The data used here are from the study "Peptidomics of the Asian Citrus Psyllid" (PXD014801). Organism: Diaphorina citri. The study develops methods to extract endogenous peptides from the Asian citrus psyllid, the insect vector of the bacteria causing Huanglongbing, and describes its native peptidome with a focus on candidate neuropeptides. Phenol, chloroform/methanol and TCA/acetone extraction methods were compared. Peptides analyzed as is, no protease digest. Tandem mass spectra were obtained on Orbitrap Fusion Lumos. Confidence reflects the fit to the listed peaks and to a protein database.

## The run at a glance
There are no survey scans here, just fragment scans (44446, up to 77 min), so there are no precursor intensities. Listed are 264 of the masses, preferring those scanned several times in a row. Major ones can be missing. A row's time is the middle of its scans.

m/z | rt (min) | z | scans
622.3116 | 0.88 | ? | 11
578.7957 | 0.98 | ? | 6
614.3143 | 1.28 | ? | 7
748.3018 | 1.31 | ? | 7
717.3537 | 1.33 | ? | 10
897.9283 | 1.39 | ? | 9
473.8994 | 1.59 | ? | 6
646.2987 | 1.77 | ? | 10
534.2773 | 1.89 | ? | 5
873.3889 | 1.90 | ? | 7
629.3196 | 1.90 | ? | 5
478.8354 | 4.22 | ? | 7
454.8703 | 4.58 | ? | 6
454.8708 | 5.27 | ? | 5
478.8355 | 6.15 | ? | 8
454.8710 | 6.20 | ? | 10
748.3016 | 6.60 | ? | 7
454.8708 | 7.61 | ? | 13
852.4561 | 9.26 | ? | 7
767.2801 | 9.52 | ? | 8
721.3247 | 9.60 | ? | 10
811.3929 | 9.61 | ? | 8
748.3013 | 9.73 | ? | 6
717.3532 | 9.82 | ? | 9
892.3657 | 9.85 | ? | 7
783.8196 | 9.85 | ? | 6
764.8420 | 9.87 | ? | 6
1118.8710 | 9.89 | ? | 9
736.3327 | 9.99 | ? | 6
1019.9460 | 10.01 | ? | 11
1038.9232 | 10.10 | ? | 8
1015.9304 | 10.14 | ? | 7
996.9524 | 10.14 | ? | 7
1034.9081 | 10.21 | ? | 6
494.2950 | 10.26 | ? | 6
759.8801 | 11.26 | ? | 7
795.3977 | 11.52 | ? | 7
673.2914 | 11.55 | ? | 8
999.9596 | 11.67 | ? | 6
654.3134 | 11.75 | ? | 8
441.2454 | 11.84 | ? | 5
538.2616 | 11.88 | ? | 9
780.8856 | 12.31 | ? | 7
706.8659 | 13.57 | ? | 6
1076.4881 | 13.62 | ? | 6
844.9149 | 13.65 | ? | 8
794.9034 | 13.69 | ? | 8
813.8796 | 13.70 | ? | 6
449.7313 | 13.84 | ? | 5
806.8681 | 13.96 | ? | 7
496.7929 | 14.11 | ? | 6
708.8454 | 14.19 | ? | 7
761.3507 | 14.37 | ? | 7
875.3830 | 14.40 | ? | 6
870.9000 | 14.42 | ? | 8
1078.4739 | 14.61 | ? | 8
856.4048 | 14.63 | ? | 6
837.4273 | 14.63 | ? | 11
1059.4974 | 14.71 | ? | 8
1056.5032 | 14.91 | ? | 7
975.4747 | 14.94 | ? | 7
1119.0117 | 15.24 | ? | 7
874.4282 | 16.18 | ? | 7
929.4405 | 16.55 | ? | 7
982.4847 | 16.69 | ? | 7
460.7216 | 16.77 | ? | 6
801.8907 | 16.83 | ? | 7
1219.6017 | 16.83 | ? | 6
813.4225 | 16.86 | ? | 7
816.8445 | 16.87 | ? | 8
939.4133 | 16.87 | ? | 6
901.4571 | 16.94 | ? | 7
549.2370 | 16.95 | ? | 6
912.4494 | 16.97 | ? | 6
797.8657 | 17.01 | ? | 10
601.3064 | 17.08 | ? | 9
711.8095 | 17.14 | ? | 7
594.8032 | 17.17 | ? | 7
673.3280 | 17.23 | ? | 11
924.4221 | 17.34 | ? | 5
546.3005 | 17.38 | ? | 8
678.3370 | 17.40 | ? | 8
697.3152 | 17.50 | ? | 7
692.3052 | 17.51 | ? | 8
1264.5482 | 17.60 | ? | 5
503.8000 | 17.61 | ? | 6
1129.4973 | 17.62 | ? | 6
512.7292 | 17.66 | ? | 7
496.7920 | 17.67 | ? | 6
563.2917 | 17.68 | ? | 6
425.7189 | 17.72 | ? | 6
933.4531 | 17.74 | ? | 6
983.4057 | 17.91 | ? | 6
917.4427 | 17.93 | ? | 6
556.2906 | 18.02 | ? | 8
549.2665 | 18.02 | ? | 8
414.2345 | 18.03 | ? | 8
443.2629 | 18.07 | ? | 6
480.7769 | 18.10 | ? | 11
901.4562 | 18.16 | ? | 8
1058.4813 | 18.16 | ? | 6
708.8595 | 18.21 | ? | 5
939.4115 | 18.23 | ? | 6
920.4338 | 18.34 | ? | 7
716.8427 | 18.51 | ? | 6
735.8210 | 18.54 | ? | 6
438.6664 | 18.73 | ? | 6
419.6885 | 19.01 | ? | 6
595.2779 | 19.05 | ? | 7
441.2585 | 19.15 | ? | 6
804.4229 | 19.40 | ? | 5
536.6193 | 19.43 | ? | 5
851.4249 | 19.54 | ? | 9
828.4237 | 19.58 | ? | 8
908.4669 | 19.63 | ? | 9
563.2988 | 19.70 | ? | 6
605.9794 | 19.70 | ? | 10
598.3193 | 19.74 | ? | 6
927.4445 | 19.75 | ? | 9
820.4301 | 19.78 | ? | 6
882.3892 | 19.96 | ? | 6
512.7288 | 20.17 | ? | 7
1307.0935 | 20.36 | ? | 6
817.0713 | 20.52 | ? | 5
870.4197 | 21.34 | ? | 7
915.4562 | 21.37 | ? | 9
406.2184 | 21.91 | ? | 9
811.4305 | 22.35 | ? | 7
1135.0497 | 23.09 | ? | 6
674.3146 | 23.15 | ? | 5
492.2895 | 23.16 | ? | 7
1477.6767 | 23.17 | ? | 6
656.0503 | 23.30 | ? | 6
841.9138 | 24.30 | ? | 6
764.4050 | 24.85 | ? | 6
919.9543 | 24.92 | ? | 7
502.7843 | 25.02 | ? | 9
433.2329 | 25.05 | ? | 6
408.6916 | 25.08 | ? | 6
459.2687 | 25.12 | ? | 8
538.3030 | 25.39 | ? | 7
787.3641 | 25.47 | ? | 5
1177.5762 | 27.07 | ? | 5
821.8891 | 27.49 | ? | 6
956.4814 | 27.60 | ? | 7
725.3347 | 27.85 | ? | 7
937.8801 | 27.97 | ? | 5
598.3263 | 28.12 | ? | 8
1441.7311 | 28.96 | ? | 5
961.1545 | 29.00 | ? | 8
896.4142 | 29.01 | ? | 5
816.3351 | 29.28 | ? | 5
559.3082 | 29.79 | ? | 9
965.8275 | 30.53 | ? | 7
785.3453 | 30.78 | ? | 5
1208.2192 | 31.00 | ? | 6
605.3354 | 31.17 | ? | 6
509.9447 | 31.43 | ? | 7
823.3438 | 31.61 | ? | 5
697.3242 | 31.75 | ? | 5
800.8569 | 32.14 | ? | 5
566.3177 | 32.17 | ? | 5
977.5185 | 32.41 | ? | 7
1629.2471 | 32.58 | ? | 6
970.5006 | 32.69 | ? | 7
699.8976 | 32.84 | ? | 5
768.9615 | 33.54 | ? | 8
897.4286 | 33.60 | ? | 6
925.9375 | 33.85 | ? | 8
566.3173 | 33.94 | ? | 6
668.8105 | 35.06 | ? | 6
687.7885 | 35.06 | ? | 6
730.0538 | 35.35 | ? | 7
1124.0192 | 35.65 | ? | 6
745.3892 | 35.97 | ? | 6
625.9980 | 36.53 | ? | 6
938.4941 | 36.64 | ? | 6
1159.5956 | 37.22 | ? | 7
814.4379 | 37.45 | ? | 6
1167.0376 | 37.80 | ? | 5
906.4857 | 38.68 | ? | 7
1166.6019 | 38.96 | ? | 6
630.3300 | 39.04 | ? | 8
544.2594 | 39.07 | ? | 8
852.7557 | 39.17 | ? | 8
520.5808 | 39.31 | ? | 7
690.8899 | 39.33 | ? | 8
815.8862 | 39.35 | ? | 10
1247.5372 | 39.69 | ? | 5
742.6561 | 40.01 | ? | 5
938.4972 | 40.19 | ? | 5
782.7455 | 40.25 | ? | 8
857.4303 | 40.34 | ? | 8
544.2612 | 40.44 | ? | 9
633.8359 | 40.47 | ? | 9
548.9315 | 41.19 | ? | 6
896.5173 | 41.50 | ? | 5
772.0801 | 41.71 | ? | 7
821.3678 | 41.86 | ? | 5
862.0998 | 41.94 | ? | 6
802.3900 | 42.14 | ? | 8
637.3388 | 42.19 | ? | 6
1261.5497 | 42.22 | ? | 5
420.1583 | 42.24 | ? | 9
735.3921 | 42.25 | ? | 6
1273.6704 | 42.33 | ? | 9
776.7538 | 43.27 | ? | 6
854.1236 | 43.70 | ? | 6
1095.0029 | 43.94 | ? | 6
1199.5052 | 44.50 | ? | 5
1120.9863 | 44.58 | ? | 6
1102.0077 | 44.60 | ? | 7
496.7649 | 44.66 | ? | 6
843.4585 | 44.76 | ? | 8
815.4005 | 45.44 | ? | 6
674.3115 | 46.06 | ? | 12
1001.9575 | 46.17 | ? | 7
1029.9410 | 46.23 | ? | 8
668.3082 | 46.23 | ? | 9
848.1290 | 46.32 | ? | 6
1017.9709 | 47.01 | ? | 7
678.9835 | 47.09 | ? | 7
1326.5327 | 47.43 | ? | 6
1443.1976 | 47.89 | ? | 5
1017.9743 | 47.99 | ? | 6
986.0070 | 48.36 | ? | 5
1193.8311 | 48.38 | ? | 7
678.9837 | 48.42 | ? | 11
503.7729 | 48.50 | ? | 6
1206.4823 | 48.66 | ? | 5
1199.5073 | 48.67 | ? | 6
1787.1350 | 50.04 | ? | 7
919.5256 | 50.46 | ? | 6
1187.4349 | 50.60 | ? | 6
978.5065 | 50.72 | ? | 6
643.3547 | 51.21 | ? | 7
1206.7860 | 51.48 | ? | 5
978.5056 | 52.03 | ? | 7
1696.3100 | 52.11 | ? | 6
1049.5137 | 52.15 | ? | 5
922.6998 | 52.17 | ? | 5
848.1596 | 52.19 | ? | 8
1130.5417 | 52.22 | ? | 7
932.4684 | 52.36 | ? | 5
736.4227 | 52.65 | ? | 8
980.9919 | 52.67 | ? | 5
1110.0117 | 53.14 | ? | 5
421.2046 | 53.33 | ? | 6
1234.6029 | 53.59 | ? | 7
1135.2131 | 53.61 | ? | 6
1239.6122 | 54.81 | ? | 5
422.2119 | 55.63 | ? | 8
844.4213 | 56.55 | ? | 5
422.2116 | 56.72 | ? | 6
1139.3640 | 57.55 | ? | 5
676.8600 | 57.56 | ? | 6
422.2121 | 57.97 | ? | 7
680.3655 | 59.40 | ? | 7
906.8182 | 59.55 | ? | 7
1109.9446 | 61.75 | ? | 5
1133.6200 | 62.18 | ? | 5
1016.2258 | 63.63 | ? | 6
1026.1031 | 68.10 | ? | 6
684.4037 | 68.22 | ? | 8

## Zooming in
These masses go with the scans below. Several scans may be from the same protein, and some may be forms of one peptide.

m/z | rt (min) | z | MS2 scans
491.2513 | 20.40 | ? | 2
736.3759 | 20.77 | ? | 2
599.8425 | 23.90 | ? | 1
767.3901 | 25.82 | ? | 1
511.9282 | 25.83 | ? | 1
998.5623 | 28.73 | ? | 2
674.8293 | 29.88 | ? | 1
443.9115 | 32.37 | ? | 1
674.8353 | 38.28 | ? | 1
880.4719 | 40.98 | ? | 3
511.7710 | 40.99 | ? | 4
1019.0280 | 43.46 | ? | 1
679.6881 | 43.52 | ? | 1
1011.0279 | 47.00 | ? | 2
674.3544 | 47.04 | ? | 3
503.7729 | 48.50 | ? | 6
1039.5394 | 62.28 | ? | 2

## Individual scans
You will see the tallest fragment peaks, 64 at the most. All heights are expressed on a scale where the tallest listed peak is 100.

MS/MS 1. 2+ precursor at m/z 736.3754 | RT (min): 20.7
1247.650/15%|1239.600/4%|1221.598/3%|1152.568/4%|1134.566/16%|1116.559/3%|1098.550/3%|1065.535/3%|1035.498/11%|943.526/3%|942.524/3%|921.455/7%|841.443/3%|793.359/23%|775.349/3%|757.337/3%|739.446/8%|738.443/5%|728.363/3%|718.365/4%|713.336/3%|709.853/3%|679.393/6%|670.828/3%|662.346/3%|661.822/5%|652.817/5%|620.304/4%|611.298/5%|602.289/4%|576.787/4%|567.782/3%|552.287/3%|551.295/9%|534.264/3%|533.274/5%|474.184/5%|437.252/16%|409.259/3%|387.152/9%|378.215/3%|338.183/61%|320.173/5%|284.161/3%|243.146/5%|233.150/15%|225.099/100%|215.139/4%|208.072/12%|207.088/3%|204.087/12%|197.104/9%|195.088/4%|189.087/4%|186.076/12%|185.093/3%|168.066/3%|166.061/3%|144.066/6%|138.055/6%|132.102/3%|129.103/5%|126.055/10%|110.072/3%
Candidates, best first:
1. SHLVNKPSSDSSTL | 0.99
From: LOW QUALITY PROTEIN: obscurin-like (LOC103507575, A0A3Q0IPJ2)
Peaks accounted for:
Imm-H 110.07
y1 132.10
int PS 185.09
int ST 189.09
a2 197.10
b2-H2O 207.09
y2-H2O 215.14
b2 225.10
y2 233.15
int NK 243.15
b3-H2O 320.17
b3 338.18
int PSSD 387.15
a4 409.26
b4 437.25
int PSSDS 474.18
b10++ 533.27
b5-NH3 534.26
b5 551.30
y11++ 567.78
b11++ 576.79
b12-H2O++ 611.30
b12++ 620.30
b13-H2O++ 661.82
b13++ 670.83
b6 679.39
y8-H2O 775.35
y8 793.36
y9 921.46
y10 1035.50
b10 1065.54
y11-H2O 1116.56
y11 1134.57
b11 1152.57
b12-H2O 1221.60
b12 1239.60
y12 1247.65

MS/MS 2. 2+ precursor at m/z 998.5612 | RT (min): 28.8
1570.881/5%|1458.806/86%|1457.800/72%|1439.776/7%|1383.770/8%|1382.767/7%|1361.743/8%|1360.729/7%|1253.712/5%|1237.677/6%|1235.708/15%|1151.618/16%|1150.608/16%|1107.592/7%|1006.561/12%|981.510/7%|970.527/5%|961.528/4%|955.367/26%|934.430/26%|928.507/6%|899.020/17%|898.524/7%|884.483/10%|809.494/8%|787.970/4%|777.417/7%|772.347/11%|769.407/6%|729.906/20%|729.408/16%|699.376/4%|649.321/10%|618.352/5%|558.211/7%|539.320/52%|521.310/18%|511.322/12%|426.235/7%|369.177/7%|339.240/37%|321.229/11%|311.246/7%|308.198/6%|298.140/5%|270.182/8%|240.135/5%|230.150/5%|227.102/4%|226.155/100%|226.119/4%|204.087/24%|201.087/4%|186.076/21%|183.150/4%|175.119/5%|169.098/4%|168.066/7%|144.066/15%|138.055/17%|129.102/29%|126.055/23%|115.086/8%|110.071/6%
Candidates, best first:
1. AEPKLPPIPEDKTKTKFG | 0.90
From: LOW QUALITY PROTEIN: twitchin-like (LOC103512392, A0A3Q0IZK0)
Peaks accounted for:
b2 201.09
b3 298.14
int LPP 308.20
int PKL 339.24
b4 426.24
a5 511.32
b5-H2O 521.31
b5 539.32
b6-H2O 618.35
int PPIPED 649.32
y13++ 729.41
y13++ isotope 729.91
y7 809.49
y16++ 898.52
y10 1150.61
y10 isotope 1151.62
y12 1360.73
y12 isotope 1361.74
y13-H2O 1439.78
y13 1457.80
y13 isotope 1458.81
y14 1570.88

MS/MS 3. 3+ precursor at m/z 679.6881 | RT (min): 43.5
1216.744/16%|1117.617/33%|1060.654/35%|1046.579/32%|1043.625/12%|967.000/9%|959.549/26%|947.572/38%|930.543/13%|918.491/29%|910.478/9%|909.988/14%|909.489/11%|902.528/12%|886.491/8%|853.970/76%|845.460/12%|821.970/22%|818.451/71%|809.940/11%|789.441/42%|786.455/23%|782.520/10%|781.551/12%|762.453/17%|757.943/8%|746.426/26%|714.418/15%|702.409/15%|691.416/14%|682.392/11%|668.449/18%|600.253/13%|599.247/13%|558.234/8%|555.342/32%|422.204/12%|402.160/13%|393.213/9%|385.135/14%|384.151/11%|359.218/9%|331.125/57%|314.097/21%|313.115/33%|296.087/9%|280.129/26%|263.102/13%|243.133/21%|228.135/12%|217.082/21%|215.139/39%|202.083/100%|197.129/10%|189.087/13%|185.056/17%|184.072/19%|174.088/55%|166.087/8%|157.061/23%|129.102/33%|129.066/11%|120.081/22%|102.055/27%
Candidates, best first:
1. NSEAGSGAM[Oxidation]GVLGKAKGLLNF | 0.99
From: Uncharacterized protein LOC103507921 isoform X2 (LOC103507921, A0A3Q0IVQ9)
Peaks accounted for:
Imm-E 102.06
Imm-F 120.08
int AG 129.07
y1 166.09
a2 174.09
b2-H2O 184.07
b2-NH3 185.06
int SE-CO 189.09
b2 202.08
int SE 217.08
int LN 228.14
y2-NH3 263.10
y2 280.13
b3-H2O 313.12
b3-NH3 314.10
b3 331.13
b4-H2O 384.15
b4-NH3 385.14
y3 393.21
b4 402.16
y13++ 682.39
y6 691.42
y15-CH4SO++ 714.42
y15++ 746.43
y7 762.45
y17-CH4SO++ 786.46
y17-NH3++ 809.94
y17++ 818.45
y18-CH4SO++ 821.97
y18-NH3++ 845.46
y18++ 853.97
y19-CH4SO++ 886.49
y19-H2O++ 909.49
y19-H2O++ isotope 909.99
y19++ 918.49
y9-NH3 930.54
y9 947.57
y10-NH3 1043.63
y10 1060.65
y12 1216.74

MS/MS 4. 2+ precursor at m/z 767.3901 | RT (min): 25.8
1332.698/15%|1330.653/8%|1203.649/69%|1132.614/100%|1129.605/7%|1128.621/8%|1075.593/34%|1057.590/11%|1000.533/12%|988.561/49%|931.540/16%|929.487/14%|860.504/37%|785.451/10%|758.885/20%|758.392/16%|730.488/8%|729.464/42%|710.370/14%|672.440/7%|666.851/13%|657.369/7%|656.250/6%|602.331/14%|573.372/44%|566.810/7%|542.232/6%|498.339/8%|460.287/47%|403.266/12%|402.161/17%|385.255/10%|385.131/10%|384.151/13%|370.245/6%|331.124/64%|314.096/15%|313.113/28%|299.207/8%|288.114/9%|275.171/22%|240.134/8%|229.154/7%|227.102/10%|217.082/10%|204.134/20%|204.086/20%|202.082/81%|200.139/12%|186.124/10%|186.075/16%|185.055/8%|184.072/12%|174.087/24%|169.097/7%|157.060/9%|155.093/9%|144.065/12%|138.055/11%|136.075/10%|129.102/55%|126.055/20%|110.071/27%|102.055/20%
Relative to scan 3, the neutral mass is about 503.28 Da lighter. Recurring here: scan 3's b2, b3 and b4. Moved by the same mass, divided by the ion's charge: that scan's y17++ to 566.81 (y13++ here), y18++ to 602.33 (y14++ here), y19++ to 666.85 (y15++ here).
Candidates, best first:
1. NSEAGSGAMGVLGKAKG | 0.99
From: Uncharacterized protein LOC103507921 isoform X2 (LOC103507921, A0A3Q0IVQ9)
Peaks accounted for:
Imm-E 102.06
a2 174.09
b2-H2O 184.07
b2-NH3 185.06
y2-H2O 186.12
int KA 200.14
b2 202.08
y2 204.13
int SE 217.08
y3 275.17
int LGK 299.21
b3-H2O 313.11
b3-NH3 314.10
b3 331.12
int LGKA 370.25
b4-H2O 384.15
b4-NH3 385.13
y4-H2O 385.26
b4 402.16
y4 403.27
y5 460.29
y13++ 566.81
y6 573.37
y14++ 602.33
y15++ 666.85
y7 672.44
y16++ 710.37
y8 729.46
y9 860.50
y10 931.54
y11 988.56
y12-H2O 1057.59
y12 1075.59
y13 1132.61
y14 1203.65
b15 1330.65
y15 1332.70

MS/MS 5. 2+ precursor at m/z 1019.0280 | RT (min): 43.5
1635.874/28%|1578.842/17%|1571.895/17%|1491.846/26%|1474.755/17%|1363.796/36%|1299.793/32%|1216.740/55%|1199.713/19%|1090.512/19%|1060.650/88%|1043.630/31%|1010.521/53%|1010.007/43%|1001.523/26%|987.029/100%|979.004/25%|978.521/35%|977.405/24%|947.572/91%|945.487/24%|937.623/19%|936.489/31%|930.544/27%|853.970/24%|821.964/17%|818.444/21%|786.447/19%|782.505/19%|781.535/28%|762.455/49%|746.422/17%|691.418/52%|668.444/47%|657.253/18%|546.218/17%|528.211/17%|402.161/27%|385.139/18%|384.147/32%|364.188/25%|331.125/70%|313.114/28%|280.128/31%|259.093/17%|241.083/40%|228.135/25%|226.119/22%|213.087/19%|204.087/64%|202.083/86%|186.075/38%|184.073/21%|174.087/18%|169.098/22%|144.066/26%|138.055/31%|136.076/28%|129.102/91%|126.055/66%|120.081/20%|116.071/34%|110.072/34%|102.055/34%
The same neutral mass as scan 3, at another charge and at about the same time. Shared peaks include that scan's y6, y7, y9, y10, y12, y15++, y17++ and y18++.
Candidates, best first:
1. NSEAGSGAM[Oxidation]GVLGKAKGLLNF | 0.99
From: Uncharacterized protein LOC103507921 isoform X2 (LOC103507921, A0A3Q0IVQ9)
Peaks accounted for:
Imm-E 102.06
Imm-F 120.08
a2 174.09
b2-H2O 184.07
b2 202.08
int LN 228.14
y2 280.13
b3-H2O 313.11
b3 331.13
b4-H2O 384.15
b4-NH3 385.14
b4 402.16
b6-H2O 528.21
b6 546.22
b8-NH3 657.25
y6 691.42
y15++ 746.42
y7 762.46
y17-CH4SO++ 786.45
y17++ 818.44
y18-CH4SO++ 821.96
y18++ 853.97
y9-NH3 930.54
b20++ 936.49
y9 947.57
b11 977.41
parent-CH4SO++ 987.03
parent-H2O++ 1010.01
parent-NH3++ 1010.52
y10-NH3 1043.63
y10 1060.65
y12-NH3 1199.71
y12 1216.74
y13 1363.80
b16 1474.76
y15 1491.85
y17-CH4SO 1571.90
y16 1578.84
y17 1635.87

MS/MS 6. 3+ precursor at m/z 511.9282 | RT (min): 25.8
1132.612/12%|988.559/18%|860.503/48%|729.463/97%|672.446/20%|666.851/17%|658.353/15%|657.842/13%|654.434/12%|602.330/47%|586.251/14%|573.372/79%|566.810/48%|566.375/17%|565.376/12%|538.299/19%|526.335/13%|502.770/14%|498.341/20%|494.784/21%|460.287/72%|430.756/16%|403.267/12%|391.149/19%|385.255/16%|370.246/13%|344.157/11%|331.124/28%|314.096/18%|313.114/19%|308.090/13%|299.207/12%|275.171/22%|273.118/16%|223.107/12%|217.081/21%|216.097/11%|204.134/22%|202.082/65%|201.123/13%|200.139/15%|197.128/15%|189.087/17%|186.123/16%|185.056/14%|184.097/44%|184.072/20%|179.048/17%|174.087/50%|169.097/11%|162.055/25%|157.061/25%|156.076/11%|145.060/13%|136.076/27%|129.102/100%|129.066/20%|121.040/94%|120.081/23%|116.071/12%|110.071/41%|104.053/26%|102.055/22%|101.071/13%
The same neutral mass as scan 4, at another charge and at about the same time. Recurring here: that scan's y7, y8, y9, y11, y13, y13++, y14++ and y15++.
Candidates, best first:
1. NSEAGSGAMGVLGKAKG | 0.99
From: Uncharacterized protein LOC103507921 isoform X2 (LOC103507921, A0A3Q0IVQ9)
Peaks accounted for:
int AG-CO 101.07
Imm-E 102.06
Imm-M 104.05
int AG 129.07
int GS 145.06
a2 174.09
b2-H2O 184.07
b2-NH3 185.06
y2-H2O 186.12
int SE-CO 189.09
int KA 200.14
b2 202.08
y2 204.13
int AGS 216.10
int SE 217.08
int AGSG 273.12
y3 275.17
int LGK 299.21
b3-H2O 313.11
b3-NH3 314.10
b3 331.12
int LGKA 370.25
y4-H2O 385.26
y4 403.27
y9++ 430.76
y5 460.29
y11++ 494.78
y12++ 538.30
y13++ 566.81
y6 573.37
y14++ 602.33
y15-H2O++ 657.84
y15++ 666.85
y7 672.45
y8 729.46
y9 860.50
y11 988.56
y13 1132.61

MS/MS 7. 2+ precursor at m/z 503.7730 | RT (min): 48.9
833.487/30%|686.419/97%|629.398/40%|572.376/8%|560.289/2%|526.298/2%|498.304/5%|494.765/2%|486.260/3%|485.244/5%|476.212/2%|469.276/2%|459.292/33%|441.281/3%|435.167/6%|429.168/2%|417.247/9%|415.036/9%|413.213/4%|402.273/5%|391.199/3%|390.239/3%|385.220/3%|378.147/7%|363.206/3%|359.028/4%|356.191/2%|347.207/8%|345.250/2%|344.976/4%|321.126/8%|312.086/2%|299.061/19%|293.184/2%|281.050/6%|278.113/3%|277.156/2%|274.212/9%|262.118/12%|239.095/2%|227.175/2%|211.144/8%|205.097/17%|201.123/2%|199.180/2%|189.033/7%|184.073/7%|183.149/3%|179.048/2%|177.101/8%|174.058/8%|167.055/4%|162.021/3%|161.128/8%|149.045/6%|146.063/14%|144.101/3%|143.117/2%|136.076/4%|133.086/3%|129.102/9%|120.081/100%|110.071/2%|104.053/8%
Candidates, best first:
1. [Acetyl]-MFGGIGAALK | 0.98
From: Uncharacterized protein LOC103507921 isoform X2 (LOC103507921, A0A3Q0IVQ9)
Peaks accounted for:
Imm-M 104.05
Imm-F 120.08
y1-H2O 129.10
a1 146.06
b1 174.06
int FG-CO 177.10
int FG 205.10
int FGG 262.12
b2 321.13
b3 378.15
y4 402.27
y9++ 417.25
b4 435.17
y5 459.29
parent-H2O++ 494.77
y6 572.38
y7 629.40
y8 686.42
y9 833.49

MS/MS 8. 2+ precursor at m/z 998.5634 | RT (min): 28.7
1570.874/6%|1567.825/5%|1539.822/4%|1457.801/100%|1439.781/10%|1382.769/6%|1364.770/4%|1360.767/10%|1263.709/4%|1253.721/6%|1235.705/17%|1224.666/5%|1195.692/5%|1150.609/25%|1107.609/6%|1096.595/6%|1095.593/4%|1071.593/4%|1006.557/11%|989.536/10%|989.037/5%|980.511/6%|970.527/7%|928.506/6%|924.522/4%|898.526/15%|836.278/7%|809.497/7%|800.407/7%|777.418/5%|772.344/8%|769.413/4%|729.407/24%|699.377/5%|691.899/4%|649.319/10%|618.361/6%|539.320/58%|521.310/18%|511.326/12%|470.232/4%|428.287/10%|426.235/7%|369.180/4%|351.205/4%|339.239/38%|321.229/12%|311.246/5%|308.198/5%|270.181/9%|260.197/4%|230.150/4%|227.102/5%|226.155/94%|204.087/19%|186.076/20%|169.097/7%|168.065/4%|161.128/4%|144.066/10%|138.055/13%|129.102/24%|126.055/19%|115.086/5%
The same precursor as scan 2 and at about the same time. Recurring here: scan 2's b4, b5, y7, y10, y13, y13++, y14 and y16++.
Candidates, best first:
1. AEPKLPPIPEDKTKTKFG | 0.99
From: LOW QUALITY PROTEIN: twitchin-like (LOC103512392, A0A3Q0IZK0)
Peaks accounted for:
int LPP 308.20
int PKL 339.24
y3 351.21
b4 426.24
a5 511.33
b5-H2O 521.31
b5 539.32
b6-H2O 618.36
int PPIPED 649.32
y13++ 729.41
y14-NH3++ 777.42
y7 809.50
y16++ 898.53
y8 924.52
parent-H2O++ 989.54
y10 1150.61
y11 1263.71
y12 1360.77
y13-H2O 1439.78
y13 1457.80
y14 1570.87

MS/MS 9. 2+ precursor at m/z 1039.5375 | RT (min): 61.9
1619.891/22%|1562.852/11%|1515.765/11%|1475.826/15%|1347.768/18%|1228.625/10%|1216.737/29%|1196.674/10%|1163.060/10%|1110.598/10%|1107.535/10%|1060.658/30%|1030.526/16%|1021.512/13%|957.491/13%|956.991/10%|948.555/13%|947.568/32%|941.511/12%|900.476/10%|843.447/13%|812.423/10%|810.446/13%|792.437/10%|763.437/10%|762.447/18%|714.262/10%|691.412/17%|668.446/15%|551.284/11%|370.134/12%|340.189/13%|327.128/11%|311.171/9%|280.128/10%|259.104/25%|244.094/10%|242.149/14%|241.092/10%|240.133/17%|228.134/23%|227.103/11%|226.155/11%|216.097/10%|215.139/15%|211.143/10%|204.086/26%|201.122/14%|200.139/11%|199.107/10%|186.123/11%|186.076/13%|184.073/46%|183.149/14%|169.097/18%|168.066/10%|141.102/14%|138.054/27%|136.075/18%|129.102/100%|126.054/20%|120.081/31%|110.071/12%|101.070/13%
Against scan 4, this peptide measures about 544.29 Da heavier. Moved by the same mass: that scan's y4 to 947.57 (y9 here), y7 to 1216.74 (y12 here), y10 to 1475.83 (y15 here), y12 to 1619.89 (y17 here).
Candidates, best first:
1. GNSEAGSGAMGVLGKAKGLLNF | 0.99
From: Uncharacterized protein LOC103507921 isoform X2 (LOC103507921, A0A3Q0IVQ9)
Peaks accounted for:
Imm-F 120.08
int AGS 216.10
b3-H2O 241.09
b3 259.10
y2 280.13
b4-H2O 370.13
y6 691.41
b9-NH3 714.26
y7 762.45
y17++ 810.45
b19++ 843.45
y9 947.57
b21++ 956.99
b21++ isotope 957.49
parent-H2O++ 1030.53
y10 1060.66
y12 1216.74
y13 1347.77
y15 1475.83
b17 1515.77
y16 1562.85
y17 1619.89

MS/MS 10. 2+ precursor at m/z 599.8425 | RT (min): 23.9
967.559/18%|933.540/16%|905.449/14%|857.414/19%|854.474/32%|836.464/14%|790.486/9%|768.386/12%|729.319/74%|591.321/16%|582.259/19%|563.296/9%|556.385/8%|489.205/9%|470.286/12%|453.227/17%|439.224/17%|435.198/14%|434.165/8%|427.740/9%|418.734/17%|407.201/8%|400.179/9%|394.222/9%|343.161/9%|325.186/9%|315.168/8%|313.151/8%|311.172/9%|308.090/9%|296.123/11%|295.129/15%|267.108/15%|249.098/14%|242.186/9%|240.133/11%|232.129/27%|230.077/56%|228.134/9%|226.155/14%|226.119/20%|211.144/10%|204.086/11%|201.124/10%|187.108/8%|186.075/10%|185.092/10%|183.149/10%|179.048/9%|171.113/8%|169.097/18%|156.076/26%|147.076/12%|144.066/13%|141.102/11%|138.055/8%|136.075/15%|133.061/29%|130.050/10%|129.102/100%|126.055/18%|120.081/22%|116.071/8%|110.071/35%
Candidates, best first:
1. APAAKTVNTIVN | 0.95
From: Uncharacterized protein LOC103510471 (LOC103510471, A0A1S3D3A4)
Peaks accounted for:
y1 133.06
a2 141.10
b2 169.10
y2 232.13
b3 240.13
b4 311.17
int TVN 315.17
b9-H2O++ 418.73
b9++ 427.74
b9-H2O 836.46
b9 854.47
b10 967.56

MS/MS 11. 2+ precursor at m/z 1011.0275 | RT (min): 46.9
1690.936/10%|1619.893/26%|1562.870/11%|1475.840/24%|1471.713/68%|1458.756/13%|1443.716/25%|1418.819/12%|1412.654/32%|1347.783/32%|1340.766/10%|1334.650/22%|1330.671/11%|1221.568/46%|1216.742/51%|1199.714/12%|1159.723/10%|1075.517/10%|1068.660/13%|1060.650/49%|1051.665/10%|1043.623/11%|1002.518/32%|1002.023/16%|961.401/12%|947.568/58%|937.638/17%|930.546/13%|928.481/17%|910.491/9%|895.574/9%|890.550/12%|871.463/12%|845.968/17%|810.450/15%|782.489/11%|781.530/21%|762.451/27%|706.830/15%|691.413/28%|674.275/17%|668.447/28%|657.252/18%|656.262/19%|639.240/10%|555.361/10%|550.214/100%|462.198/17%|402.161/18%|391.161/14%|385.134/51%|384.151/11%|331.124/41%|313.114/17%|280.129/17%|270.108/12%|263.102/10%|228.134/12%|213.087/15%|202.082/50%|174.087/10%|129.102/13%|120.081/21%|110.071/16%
Relative to scan 5, the neutral mass is about 16.00 Da lighter. The peaks in common include scan 5's b3, b4, y2, y6, y7, y9, y10 and y12. Shifted by that mass, divided by the ion's charge: scan 5's b11 to 961.40, b20++ to 928.48, y13 to 1347.78, y15 to 1475.84, y16 to 1562.87.
Candidates, best first:
1. NSEAGSGAMGVLGKAKGLLNF | 0.99
From: Uncharacterized protein LOC103507921 isoform X2 (LOC103507921, A0A3Q0IVQ9)
Peaks accounted for:
Imm-F 120.08
a2 174.09
b2 202.08
int LN 228.13
y2-NH3 263.10
y2 280.13
b3-H2O 313.11
b3 331.12
b4-H2O 384.15
b4-NH3 385.13
b4 402.16
b8-H2O 656.26
b8-NH3 657.25
b8 674.28
y6 691.41
y7 762.45
y17++ 810.45
y18++ 845.97
b19++ 871.46
y8 890.55
y19++ 910.49
b20++ 928.48
y9-NH3 930.55
y9 947.57
b11 961.40
parent-H2O++ 1002.02
parent-NH3++ 1002.52
y10-NH3 1043.62
y10 1060.65
y11 1159.72
y12-NH3 1199.71
y12 1216.74
y13 1347.78
y14 1418.82
y15 1475.84
y16 1562.87
y17 1619.89
y18 1690.94
Looks chimeric with: DAFGAFPPRFDLHPDGDF, charge 2, m/z 1010.96; its peaks: b4 391.16, b5 462.20, y5 550.21, b11 1221.57, b12 1334.65, y12 1412.65, b13 1471.71

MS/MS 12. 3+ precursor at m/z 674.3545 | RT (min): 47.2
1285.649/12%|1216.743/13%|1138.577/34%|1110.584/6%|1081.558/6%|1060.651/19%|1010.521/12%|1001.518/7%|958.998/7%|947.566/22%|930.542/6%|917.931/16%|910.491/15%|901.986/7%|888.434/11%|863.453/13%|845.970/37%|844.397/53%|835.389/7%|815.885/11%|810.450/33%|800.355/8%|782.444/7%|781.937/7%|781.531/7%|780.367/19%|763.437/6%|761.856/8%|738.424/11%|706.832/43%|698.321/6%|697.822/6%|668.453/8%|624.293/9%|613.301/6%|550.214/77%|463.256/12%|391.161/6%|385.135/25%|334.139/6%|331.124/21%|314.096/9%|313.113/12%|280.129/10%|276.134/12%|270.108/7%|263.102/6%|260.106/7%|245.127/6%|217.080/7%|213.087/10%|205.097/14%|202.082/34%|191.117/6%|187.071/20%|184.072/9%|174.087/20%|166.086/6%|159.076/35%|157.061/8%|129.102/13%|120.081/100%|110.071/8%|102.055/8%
Same neutral mass as scan 11, at another charge and at about the same time. The peaks in common include scan 11's b3, y2, y9, y10, y12, y17++, y18++ and y19++.
Candidates, best first:
1. NSEAGSGAMGVLGKAKGLLNF | 0.99
From: Uncharacterized protein LOC103507921 isoform X2 (LOC103507921, A0A3Q0IVQ9)
Peaks accounted for:
Imm-E 102.06
Imm-F 120.08
y1 166.09
a2 174.09
b2-H2O 184.07
b2 202.08
int SE 217.08
int GAM 260.11
y2-NH3 263.10
y2 280.13
b3-H2O 313.11
b3-NH3 314.10
b3 331.12
b4-NH3 385.14
y15++ 738.42
y16++ 781.94
y16++ isotope 782.44
y17++ 810.45
y18++ 845.97
y19++ 910.49
y9-NH3 930.54
y9 947.57
y10 1060.65
y12 1216.74
Looks chimeric with: DAFGAFPPRFDLHPDGDF, charge 3, m/z 674.31; its peaks: b2 187.07, b3 334.14, b4 391.16, y5 550.21, y7 800.36

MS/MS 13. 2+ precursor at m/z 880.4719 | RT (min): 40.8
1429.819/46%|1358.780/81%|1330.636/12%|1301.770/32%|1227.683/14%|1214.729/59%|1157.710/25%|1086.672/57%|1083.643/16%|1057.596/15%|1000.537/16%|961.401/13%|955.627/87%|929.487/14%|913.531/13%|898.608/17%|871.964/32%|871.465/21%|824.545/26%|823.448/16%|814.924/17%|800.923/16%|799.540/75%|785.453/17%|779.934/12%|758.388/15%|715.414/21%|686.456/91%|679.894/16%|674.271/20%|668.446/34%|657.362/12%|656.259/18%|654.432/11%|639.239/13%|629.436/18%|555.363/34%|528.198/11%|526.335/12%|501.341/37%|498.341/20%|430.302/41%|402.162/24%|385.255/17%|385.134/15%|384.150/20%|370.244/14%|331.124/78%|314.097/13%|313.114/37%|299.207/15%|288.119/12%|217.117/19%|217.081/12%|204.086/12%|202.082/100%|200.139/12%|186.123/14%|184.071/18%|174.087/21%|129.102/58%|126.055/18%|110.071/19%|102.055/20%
Relative to scan 4, the neutral mass is about 226.16 Da heavier. The peaks in common include scan 4's b2, b3, b4 and b15. Shifted by that mass: that scan's y2 to 430.30 (y4 here), y3 to 501.34 (y5 here), y4 to 629.44 (y6 here), y5 to 686.46 (y7 here), y6 to 799.54 (y8 here).
Candidates, best first:
1. NSEAGSGAMGVLGKAKGLL | 0.99
From: Uncharacterized protein LOC103507921 isoform X2 (LOC103507921, A0A3Q0IVQ9)
Peaks accounted for:
Imm-E 102.06
a2 174.09
b2-H2O 184.07
int GK 186.12
int KA 200.14
b2 202.08
int SE 217.08
int SEA 288.12
int LGK 299.21
b3-H2O 313.11
b3-NH3 314.10
b3 331.12
int LGKA 370.24
b4-H2O 384.15
b4-NH3 385.13
int GKAK 385.26
b4 402.16
y4 430.30
y5 501.34
b6-H2O 528.20
y6 629.44
b8-H2O 656.26
b8 674.27
y15++ 679.89
y7 686.46
y16++ 715.41
b17++ 758.39
y17++ 779.93
y8 799.54
b18++ 814.92
y18++ 823.45
parent-H2O++ 871.47
parent-NH3++ 871.96
y9 898.61
y10 955.63
b11 961.40
y11 1086.67
y12 1157.71
y13 1214.73
y14 1301.77
b15 1330.64
y15 1358.78
y16 1429.82

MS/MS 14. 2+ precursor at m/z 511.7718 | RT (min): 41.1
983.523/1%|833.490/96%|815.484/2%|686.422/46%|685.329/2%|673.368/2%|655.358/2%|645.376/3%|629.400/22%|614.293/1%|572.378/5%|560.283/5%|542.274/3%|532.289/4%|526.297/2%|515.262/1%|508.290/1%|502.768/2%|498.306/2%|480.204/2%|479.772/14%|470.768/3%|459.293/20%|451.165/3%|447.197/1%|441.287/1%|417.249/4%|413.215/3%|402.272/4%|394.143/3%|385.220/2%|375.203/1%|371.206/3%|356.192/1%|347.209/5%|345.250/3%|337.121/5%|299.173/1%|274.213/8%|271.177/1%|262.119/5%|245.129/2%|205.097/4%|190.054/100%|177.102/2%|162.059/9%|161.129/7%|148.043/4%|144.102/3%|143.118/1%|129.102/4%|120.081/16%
Relative to scan 7, the neutral mass is about 16.00 Da heavier. Recurring here: scan 7's y4, y5, y6, y7, y8, y9 and y9++. Shifted by that mass: scan 7's b1 to 190.05, b2 to 337.12, b3 to 394.14, b4 to 451.17.
Candidates, best first:
1. [Acetyl]-M[Oxidation]FGGIGAALK | 0.98
From: Uncharacterized protein LOC103507921 isoform X2 (LOC103507921, A0A3Q0IVQ9)
Peaks accounted for:
Imm-F 120.08
y1-H2O 129.10
a1 162.06
int FG-CO 177.10
b1 190.05
int FG 205.10
int FGG 262.12
int GIGA 299.17
b2 337.12
int FGGI 375.20
b3 394.14
y4 402.27
y9++ 417.25
b4 451.17
y5 459.29
parent-CH4SO++ 479.77
parent-H2O++ 502.77
y6 572.38
y7 629.40
y8 686.42
y9 833.49

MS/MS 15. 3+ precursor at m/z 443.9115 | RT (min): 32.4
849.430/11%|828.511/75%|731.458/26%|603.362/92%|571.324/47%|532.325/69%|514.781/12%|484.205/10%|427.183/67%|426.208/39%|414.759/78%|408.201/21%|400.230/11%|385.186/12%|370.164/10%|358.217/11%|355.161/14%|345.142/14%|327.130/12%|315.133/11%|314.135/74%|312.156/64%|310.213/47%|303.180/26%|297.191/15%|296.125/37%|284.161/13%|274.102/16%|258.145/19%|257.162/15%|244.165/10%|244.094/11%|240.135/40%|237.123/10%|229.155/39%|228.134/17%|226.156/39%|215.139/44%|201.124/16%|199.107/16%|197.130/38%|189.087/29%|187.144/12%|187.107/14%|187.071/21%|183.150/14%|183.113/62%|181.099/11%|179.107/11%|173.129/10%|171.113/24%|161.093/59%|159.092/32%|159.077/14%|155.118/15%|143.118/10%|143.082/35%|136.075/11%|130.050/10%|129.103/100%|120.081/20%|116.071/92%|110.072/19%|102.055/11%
Candidates, best first:
1. STPTDPKAPFRL | 0.90
From: Pre-mRNA-splicing factor cwc22-like isoform X1 (LOC103509848, A0A3Q0IYW3)
Peaks accounted for:
Imm-F 120.08
a2 161.09
b2 189.09
a3 258.15
int PTD-H2O 296.13
int PKA 297.19
int PTD 314.14
y7++ 414.76
b5-H2O 484.21
y4 532.33
y10++ 571.32
y5 603.36
y6 731.46
y7 828.51

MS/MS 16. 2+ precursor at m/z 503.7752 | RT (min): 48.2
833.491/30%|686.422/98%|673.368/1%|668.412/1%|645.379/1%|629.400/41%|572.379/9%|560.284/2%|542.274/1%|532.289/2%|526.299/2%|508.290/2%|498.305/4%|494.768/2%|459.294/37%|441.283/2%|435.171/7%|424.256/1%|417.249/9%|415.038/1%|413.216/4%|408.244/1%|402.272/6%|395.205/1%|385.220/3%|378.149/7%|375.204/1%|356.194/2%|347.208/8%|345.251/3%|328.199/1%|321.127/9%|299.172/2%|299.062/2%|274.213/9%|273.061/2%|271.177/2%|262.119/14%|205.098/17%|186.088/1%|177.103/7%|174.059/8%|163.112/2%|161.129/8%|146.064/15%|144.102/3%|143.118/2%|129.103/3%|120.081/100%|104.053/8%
Same precursor as scan 7. Shared peaks include that scan's b4, y4, y5, y6, y7, y8, y9 and y9++.
Candidates, best first:
1. [Acetyl]-MFGGIGAALK | 0.98
From: Uncharacterized protein LOC103507921 isoform X2 (LOC103507921, A0A3Q0IVQ9)
Peaks accounted for:
Imm-M 104.05
Imm-F 120.08
y1-H2O 129.10
a1 146.06
b1 174.06
int FG-CO 177.10
int FG 205.10
int FGG 262.12
int GIGA 299.17
b2 321.13
int FGGI 375.20
b3 378.15
y4 402.27
y9++ 417.25
b4 435.17
y5 459.29
parent-H2O++ 494.77
y6 572.38
y7 629.40
y8 686.42
y9 833.49

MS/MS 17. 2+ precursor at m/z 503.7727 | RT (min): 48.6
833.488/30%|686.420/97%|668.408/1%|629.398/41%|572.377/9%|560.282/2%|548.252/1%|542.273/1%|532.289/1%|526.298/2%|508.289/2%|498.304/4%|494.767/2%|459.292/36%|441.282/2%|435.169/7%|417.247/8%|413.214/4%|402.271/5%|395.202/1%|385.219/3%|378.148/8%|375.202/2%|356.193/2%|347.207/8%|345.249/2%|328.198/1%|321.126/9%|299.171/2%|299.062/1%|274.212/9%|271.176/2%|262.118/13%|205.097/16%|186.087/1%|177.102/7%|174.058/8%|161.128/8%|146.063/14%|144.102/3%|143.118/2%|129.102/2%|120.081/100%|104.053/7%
Same precursor as scan 7 and at about the same time. Shared peaks include that scan's b4, y4, y5, y6, y7, y8, y9 and y9++.
Candidates, best first:
1. [Acetyl]-MFGGIGAALK | 0.98
From: Uncharacterized protein LOC103507921 isoform X2 (LOC103507921, A0A3Q0IVQ9)
Peaks accounted for:
Imm-M 104.05
Imm-F 120.08
y1-H2O 129.10
a1 146.06
b1 174.06
int FG-CO 177.10
int FG 205.10
int FGG 262.12
int GIGA 299.17
b2 321.13
int FGGI 375.20
b3 378.15
y4 402.27
y9++ 417.25
b4 435.17
y5 459.29
parent-H2O++ 494.77
b5 548.25
y6 572.38
y7 629.40
y8 686.42
y9 833.49

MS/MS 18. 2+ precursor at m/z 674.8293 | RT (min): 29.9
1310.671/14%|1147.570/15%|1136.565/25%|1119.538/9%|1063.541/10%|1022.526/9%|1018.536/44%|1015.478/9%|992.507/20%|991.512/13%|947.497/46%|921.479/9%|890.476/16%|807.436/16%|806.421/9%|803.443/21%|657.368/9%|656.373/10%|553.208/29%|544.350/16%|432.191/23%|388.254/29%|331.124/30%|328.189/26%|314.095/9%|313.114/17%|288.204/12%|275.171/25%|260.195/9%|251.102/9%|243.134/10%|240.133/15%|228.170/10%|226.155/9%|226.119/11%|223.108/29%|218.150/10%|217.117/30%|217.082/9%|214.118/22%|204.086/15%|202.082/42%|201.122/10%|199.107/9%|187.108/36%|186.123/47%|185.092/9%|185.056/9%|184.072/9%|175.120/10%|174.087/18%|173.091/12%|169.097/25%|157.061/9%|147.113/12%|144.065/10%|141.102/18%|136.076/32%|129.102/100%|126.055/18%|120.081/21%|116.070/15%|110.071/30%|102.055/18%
Compared with scan 6, this peptide measures about 185.12 Da lighter. Recurring here: scan 6's b2 and b3. Moved by the same mass: scan 6's y4 to 218.15 (y2 here), y5 to 275.17 (y3 here), y6 to 388.25 (y4 here), y8 to 544.35 (y6 here), y11 to 803.44 (y9 here).
Candidates, best first:
1. NSEAGSGAMGVLGKA | 0.99
From: Uncharacterized protein LOC103507921 isoform X2 (LOC103507921, A0A3Q0IVQ9)
Peaks accounted for:
Imm-E 102.06
a2 174.09
b2-H2O 184.07
b2-NH3 185.06
y2-NH3 201.12
b2 202.08
y2 218.15
y3 275.17
b3-H2O 313.11
b3-NH3 314.10
b3 331.12
y4 388.25
y6 544.35
y9 803.44
y10 890.48
y11 947.50
y12 1018.54
y13 1147.57

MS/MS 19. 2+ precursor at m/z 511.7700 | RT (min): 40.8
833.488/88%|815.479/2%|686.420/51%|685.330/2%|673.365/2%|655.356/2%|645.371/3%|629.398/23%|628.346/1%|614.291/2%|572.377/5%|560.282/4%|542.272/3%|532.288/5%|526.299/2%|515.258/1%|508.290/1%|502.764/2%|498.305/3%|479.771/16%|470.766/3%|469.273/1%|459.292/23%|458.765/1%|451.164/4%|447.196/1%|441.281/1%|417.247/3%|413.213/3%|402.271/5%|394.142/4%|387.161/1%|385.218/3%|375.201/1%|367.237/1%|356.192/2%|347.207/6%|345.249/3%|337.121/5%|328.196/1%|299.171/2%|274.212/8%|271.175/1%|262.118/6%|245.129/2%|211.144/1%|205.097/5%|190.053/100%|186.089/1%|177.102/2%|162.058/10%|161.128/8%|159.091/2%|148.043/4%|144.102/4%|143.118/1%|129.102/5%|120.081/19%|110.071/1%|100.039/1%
Same precursor as scan 14 and at about the same time. Recurring here: that scan's b4, y4, y5, y6, y7, y8, y9 and y9++.
Candidates, best first:
1. [Acetyl]-M[Oxidation]FGGIGAALK | 0.98
From: Uncharacterized protein LOC103507921 isoform X2 (LOC103507921, A0A3Q0IVQ9)
Peaks accounted for:
Imm-F 120.08
y1-H2O 129.10
a1 162.06
int FG-CO 177.10
b1 190.05
int FG 205.10
int FGG 262.12
int GIGA 299.17
b2 337.12
int FGGI 375.20
b3 394.14
y4 402.27
y9++ 417.25
b4 451.16
y5 459.29
parent-CH4SO++ 479.77
parent-H2O++ 502.76
y6 572.38
y7 629.40
y8 686.42
y9 833.49

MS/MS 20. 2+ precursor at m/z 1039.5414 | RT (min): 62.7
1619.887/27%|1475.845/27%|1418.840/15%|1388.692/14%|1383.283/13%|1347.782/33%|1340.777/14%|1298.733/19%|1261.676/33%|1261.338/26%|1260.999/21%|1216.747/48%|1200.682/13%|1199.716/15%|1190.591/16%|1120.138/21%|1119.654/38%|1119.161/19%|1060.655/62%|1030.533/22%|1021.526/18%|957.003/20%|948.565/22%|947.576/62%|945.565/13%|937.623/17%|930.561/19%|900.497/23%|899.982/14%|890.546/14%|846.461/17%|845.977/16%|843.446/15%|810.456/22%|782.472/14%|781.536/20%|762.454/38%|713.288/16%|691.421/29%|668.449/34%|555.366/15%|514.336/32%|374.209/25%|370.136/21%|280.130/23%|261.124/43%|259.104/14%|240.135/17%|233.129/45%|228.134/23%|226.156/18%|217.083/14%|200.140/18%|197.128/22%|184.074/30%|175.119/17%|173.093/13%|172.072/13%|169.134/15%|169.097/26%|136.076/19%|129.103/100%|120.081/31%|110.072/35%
Same precursor as scan 9. Shared peaks include scan 9's y7, y9, y10, y12, y13, y15, y17 and y17++.
Candidates, best first:
1. GNSEAGSGAMGVLGKAKGLLNF | 0.99
From: Uncharacterized protein LOC103507921 isoform X2 (LOC103507921, A0A3Q0IVQ9)
Peaks accounted for:
Imm-F 120.08
b2 172.07
b3 259.10
y2 280.13
b4-H2O 370.14
y6 691.42
b9-H2O 713.29
y7 762.45
y17++ 810.46
b19++ 843.45
y18++ 845.98
y8 890.55
b20++ 899.98
y9 947.58
b21++ 957.00
parent-H2O++ 1030.53
y10 1060.66
y12-NH3 1199.72
y12 1216.75
y13 1347.78
y14 1418.84
y15 1475.85
y17 1619.89

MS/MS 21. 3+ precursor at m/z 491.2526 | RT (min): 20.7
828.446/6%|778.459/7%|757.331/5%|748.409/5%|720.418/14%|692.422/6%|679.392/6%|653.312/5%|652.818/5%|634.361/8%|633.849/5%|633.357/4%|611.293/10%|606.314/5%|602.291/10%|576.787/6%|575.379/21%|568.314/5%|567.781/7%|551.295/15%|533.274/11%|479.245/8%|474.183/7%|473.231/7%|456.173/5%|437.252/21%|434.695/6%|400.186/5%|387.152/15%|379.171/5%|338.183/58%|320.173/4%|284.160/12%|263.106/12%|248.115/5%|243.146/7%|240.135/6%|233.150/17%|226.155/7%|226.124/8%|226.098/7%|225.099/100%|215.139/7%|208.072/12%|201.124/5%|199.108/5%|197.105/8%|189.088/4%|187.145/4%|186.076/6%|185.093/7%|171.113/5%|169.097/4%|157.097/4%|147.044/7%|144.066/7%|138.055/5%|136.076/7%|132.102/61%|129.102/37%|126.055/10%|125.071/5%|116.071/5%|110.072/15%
Same neutral mass as scan 1, at another charge and at about the same time. Recurring here: scan 1's b4, b5, b6, b10++, b11++, y1, y2 and y11++.
Candidates, best first:
1. SHLVNKPSSDSSTL | 0.99
From: LOW QUALITY PROTEIN: obscurin-like (LOC103507575, A0A3Q0IPJ2)
Peaks accounted for:
Imm-H 110.07
y1 132.10
int PS-CO 157.10
int PS 185.09
int ST 189.09
a2 197.11
y2-H2O 215.14
b2 225.10
int KP 226.16
y2 233.15
int NK 243.15
b3-H2O 320.17
b3 338.18
int PSSD 387.15
b4 437.25
int PSSDS 474.18
b10++ 533.27
b5 551.30
y11++ 567.78
b11++ 576.79
b12-H2O++ 611.29
b6 679.39

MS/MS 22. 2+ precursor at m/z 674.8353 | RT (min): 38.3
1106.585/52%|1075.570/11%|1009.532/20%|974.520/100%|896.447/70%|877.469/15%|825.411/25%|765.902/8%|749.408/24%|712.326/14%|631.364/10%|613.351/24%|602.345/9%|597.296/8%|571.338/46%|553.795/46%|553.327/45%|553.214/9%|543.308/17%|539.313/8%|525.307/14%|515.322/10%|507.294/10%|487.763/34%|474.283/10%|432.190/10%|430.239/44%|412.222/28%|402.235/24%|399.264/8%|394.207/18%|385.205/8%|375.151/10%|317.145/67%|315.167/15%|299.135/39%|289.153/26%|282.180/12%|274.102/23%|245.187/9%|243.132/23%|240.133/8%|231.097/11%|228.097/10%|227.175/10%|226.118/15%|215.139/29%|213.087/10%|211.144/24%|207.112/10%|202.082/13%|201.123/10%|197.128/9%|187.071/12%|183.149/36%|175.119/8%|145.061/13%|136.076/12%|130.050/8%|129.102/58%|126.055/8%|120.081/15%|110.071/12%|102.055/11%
Candidates, best first:
1. SGETPQFQWLR | 0.99
From: LOW QUALITY PROTEIN: obscurin-like (LOC103507575, A0A3Q0IPJ2)
Peaks accounted for:
Imm-E 102.06
Imm-F 120.08
b2 145.06
y1 175.12
b3 274.10
b4 375.15
y3 474.28
y7++ 487.76
y4 602.35
y5 749.41
y6 877.47
y7 974.52
y8 1075.57

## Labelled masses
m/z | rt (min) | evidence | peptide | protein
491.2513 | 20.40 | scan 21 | SHLVNKPSSDSSTL | LOW QUALITY PROTEIN: obscurin-like (A0A3Q0IPJ2)
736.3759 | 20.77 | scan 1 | SHLVNKPSSDSSTL | LOW QUALITY PROTEIN: obscurin-like (A0A3Q0IPJ2)
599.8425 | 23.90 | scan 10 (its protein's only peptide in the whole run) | APAAKTVNTIVN | Uncharacterized protein LOC103510471 (A0A1S3D3A4) (rests on one peptide)
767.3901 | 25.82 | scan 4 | NSEAGSGAMGVLGKAKG | Uncharacterized protein LOC103507921 isoform X2 (A0A3Q0IVQ9)
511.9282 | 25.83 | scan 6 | NSEAGSGAMGVLGKAKG | Uncharacterized protein LOC103507921 isoform X2 (A0A3Q0IVQ9)
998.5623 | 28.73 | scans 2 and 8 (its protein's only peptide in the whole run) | AEPKLPPIPEDKTKTKFG | LOW QUALITY PROTEIN: twitchin-like (A0A3Q0IZK0) (rests on one peptide)
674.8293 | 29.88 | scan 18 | NSEAGSGAMGVLGKA | Uncharacterized protein LOC103507921 isoform X2 (A0A3Q0IVQ9)
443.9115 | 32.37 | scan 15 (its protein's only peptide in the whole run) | STPTDPKAPFRL | Pre-mRNA-splicing factor cwc22-like isoform X1 (A0A3Q0IYW3) (rests on one peptide)
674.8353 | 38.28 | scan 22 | SGETPQFQWLR | LOW QUALITY PROTEIN: obscurin-like (A0A3Q0IPJ2)
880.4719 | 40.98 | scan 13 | NSEAGSGAMGVLGKAKGLL | Uncharacterized protein LOC103507921 isoform X2 (A0A3Q0IVQ9)
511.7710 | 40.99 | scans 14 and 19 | [Acetyl]-M[Oxidation]FGGIGAALK | Uncharacterized protein LOC103507921 isoform X2 (A0A3Q0IVQ9)
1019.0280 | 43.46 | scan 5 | NSEAGSGAM[Oxidation]GVLGKAKGLLNF | Uncharacterized protein LOC103507921 isoform X2 (A0A3Q0IVQ9)
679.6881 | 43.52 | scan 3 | NSEAGSGAM[Oxidation]GVLGKAKGLLNF | Uncharacterized protein LOC103507921 isoform X2 (A0A3Q0IVQ9)
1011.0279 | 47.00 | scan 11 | NSEAGSGAMGVLGKAKGLLNF | Uncharacterized protein LOC103507921 isoform X2 (A0A3Q0IVQ9)
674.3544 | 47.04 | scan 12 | NSEAGSGAMGVLGKAKGLLNF | Uncharacterized protein LOC103507921 isoform X2 (A0A3Q0IVQ9)
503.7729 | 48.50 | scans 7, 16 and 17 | [Acetyl]-MFGGIGAALK | Uncharacterized protein LOC103507921 isoform X2 (A0A3Q0IVQ9)
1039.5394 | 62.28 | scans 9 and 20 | GNSEAGSGAMGVLGKAKGLLNF | Uncharacterized protein LOC103507921 isoform X2 (A0A3Q0IVQ9)

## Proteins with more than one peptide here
- Scans 1, 21 and 22: 2 peptides of LOW QUALITY PROTEIN: obscurin-like (LOC103507575, A0A3Q0IPJ2). These scans cover residues 1016-1026 and 5646-5659 of its 5659 residues.
- Scans 3, 4, 5, 6, 7, 9, 11, 12, 13, 14, 16, 17, 18, 19 and 20: 6 peptides of Uncharacterized protein LOC103507921 isoform X2 (LOC103507921, A0A3Q0IVQ9). These scans cover residues 1-10 and 135-156 of its 156 residues.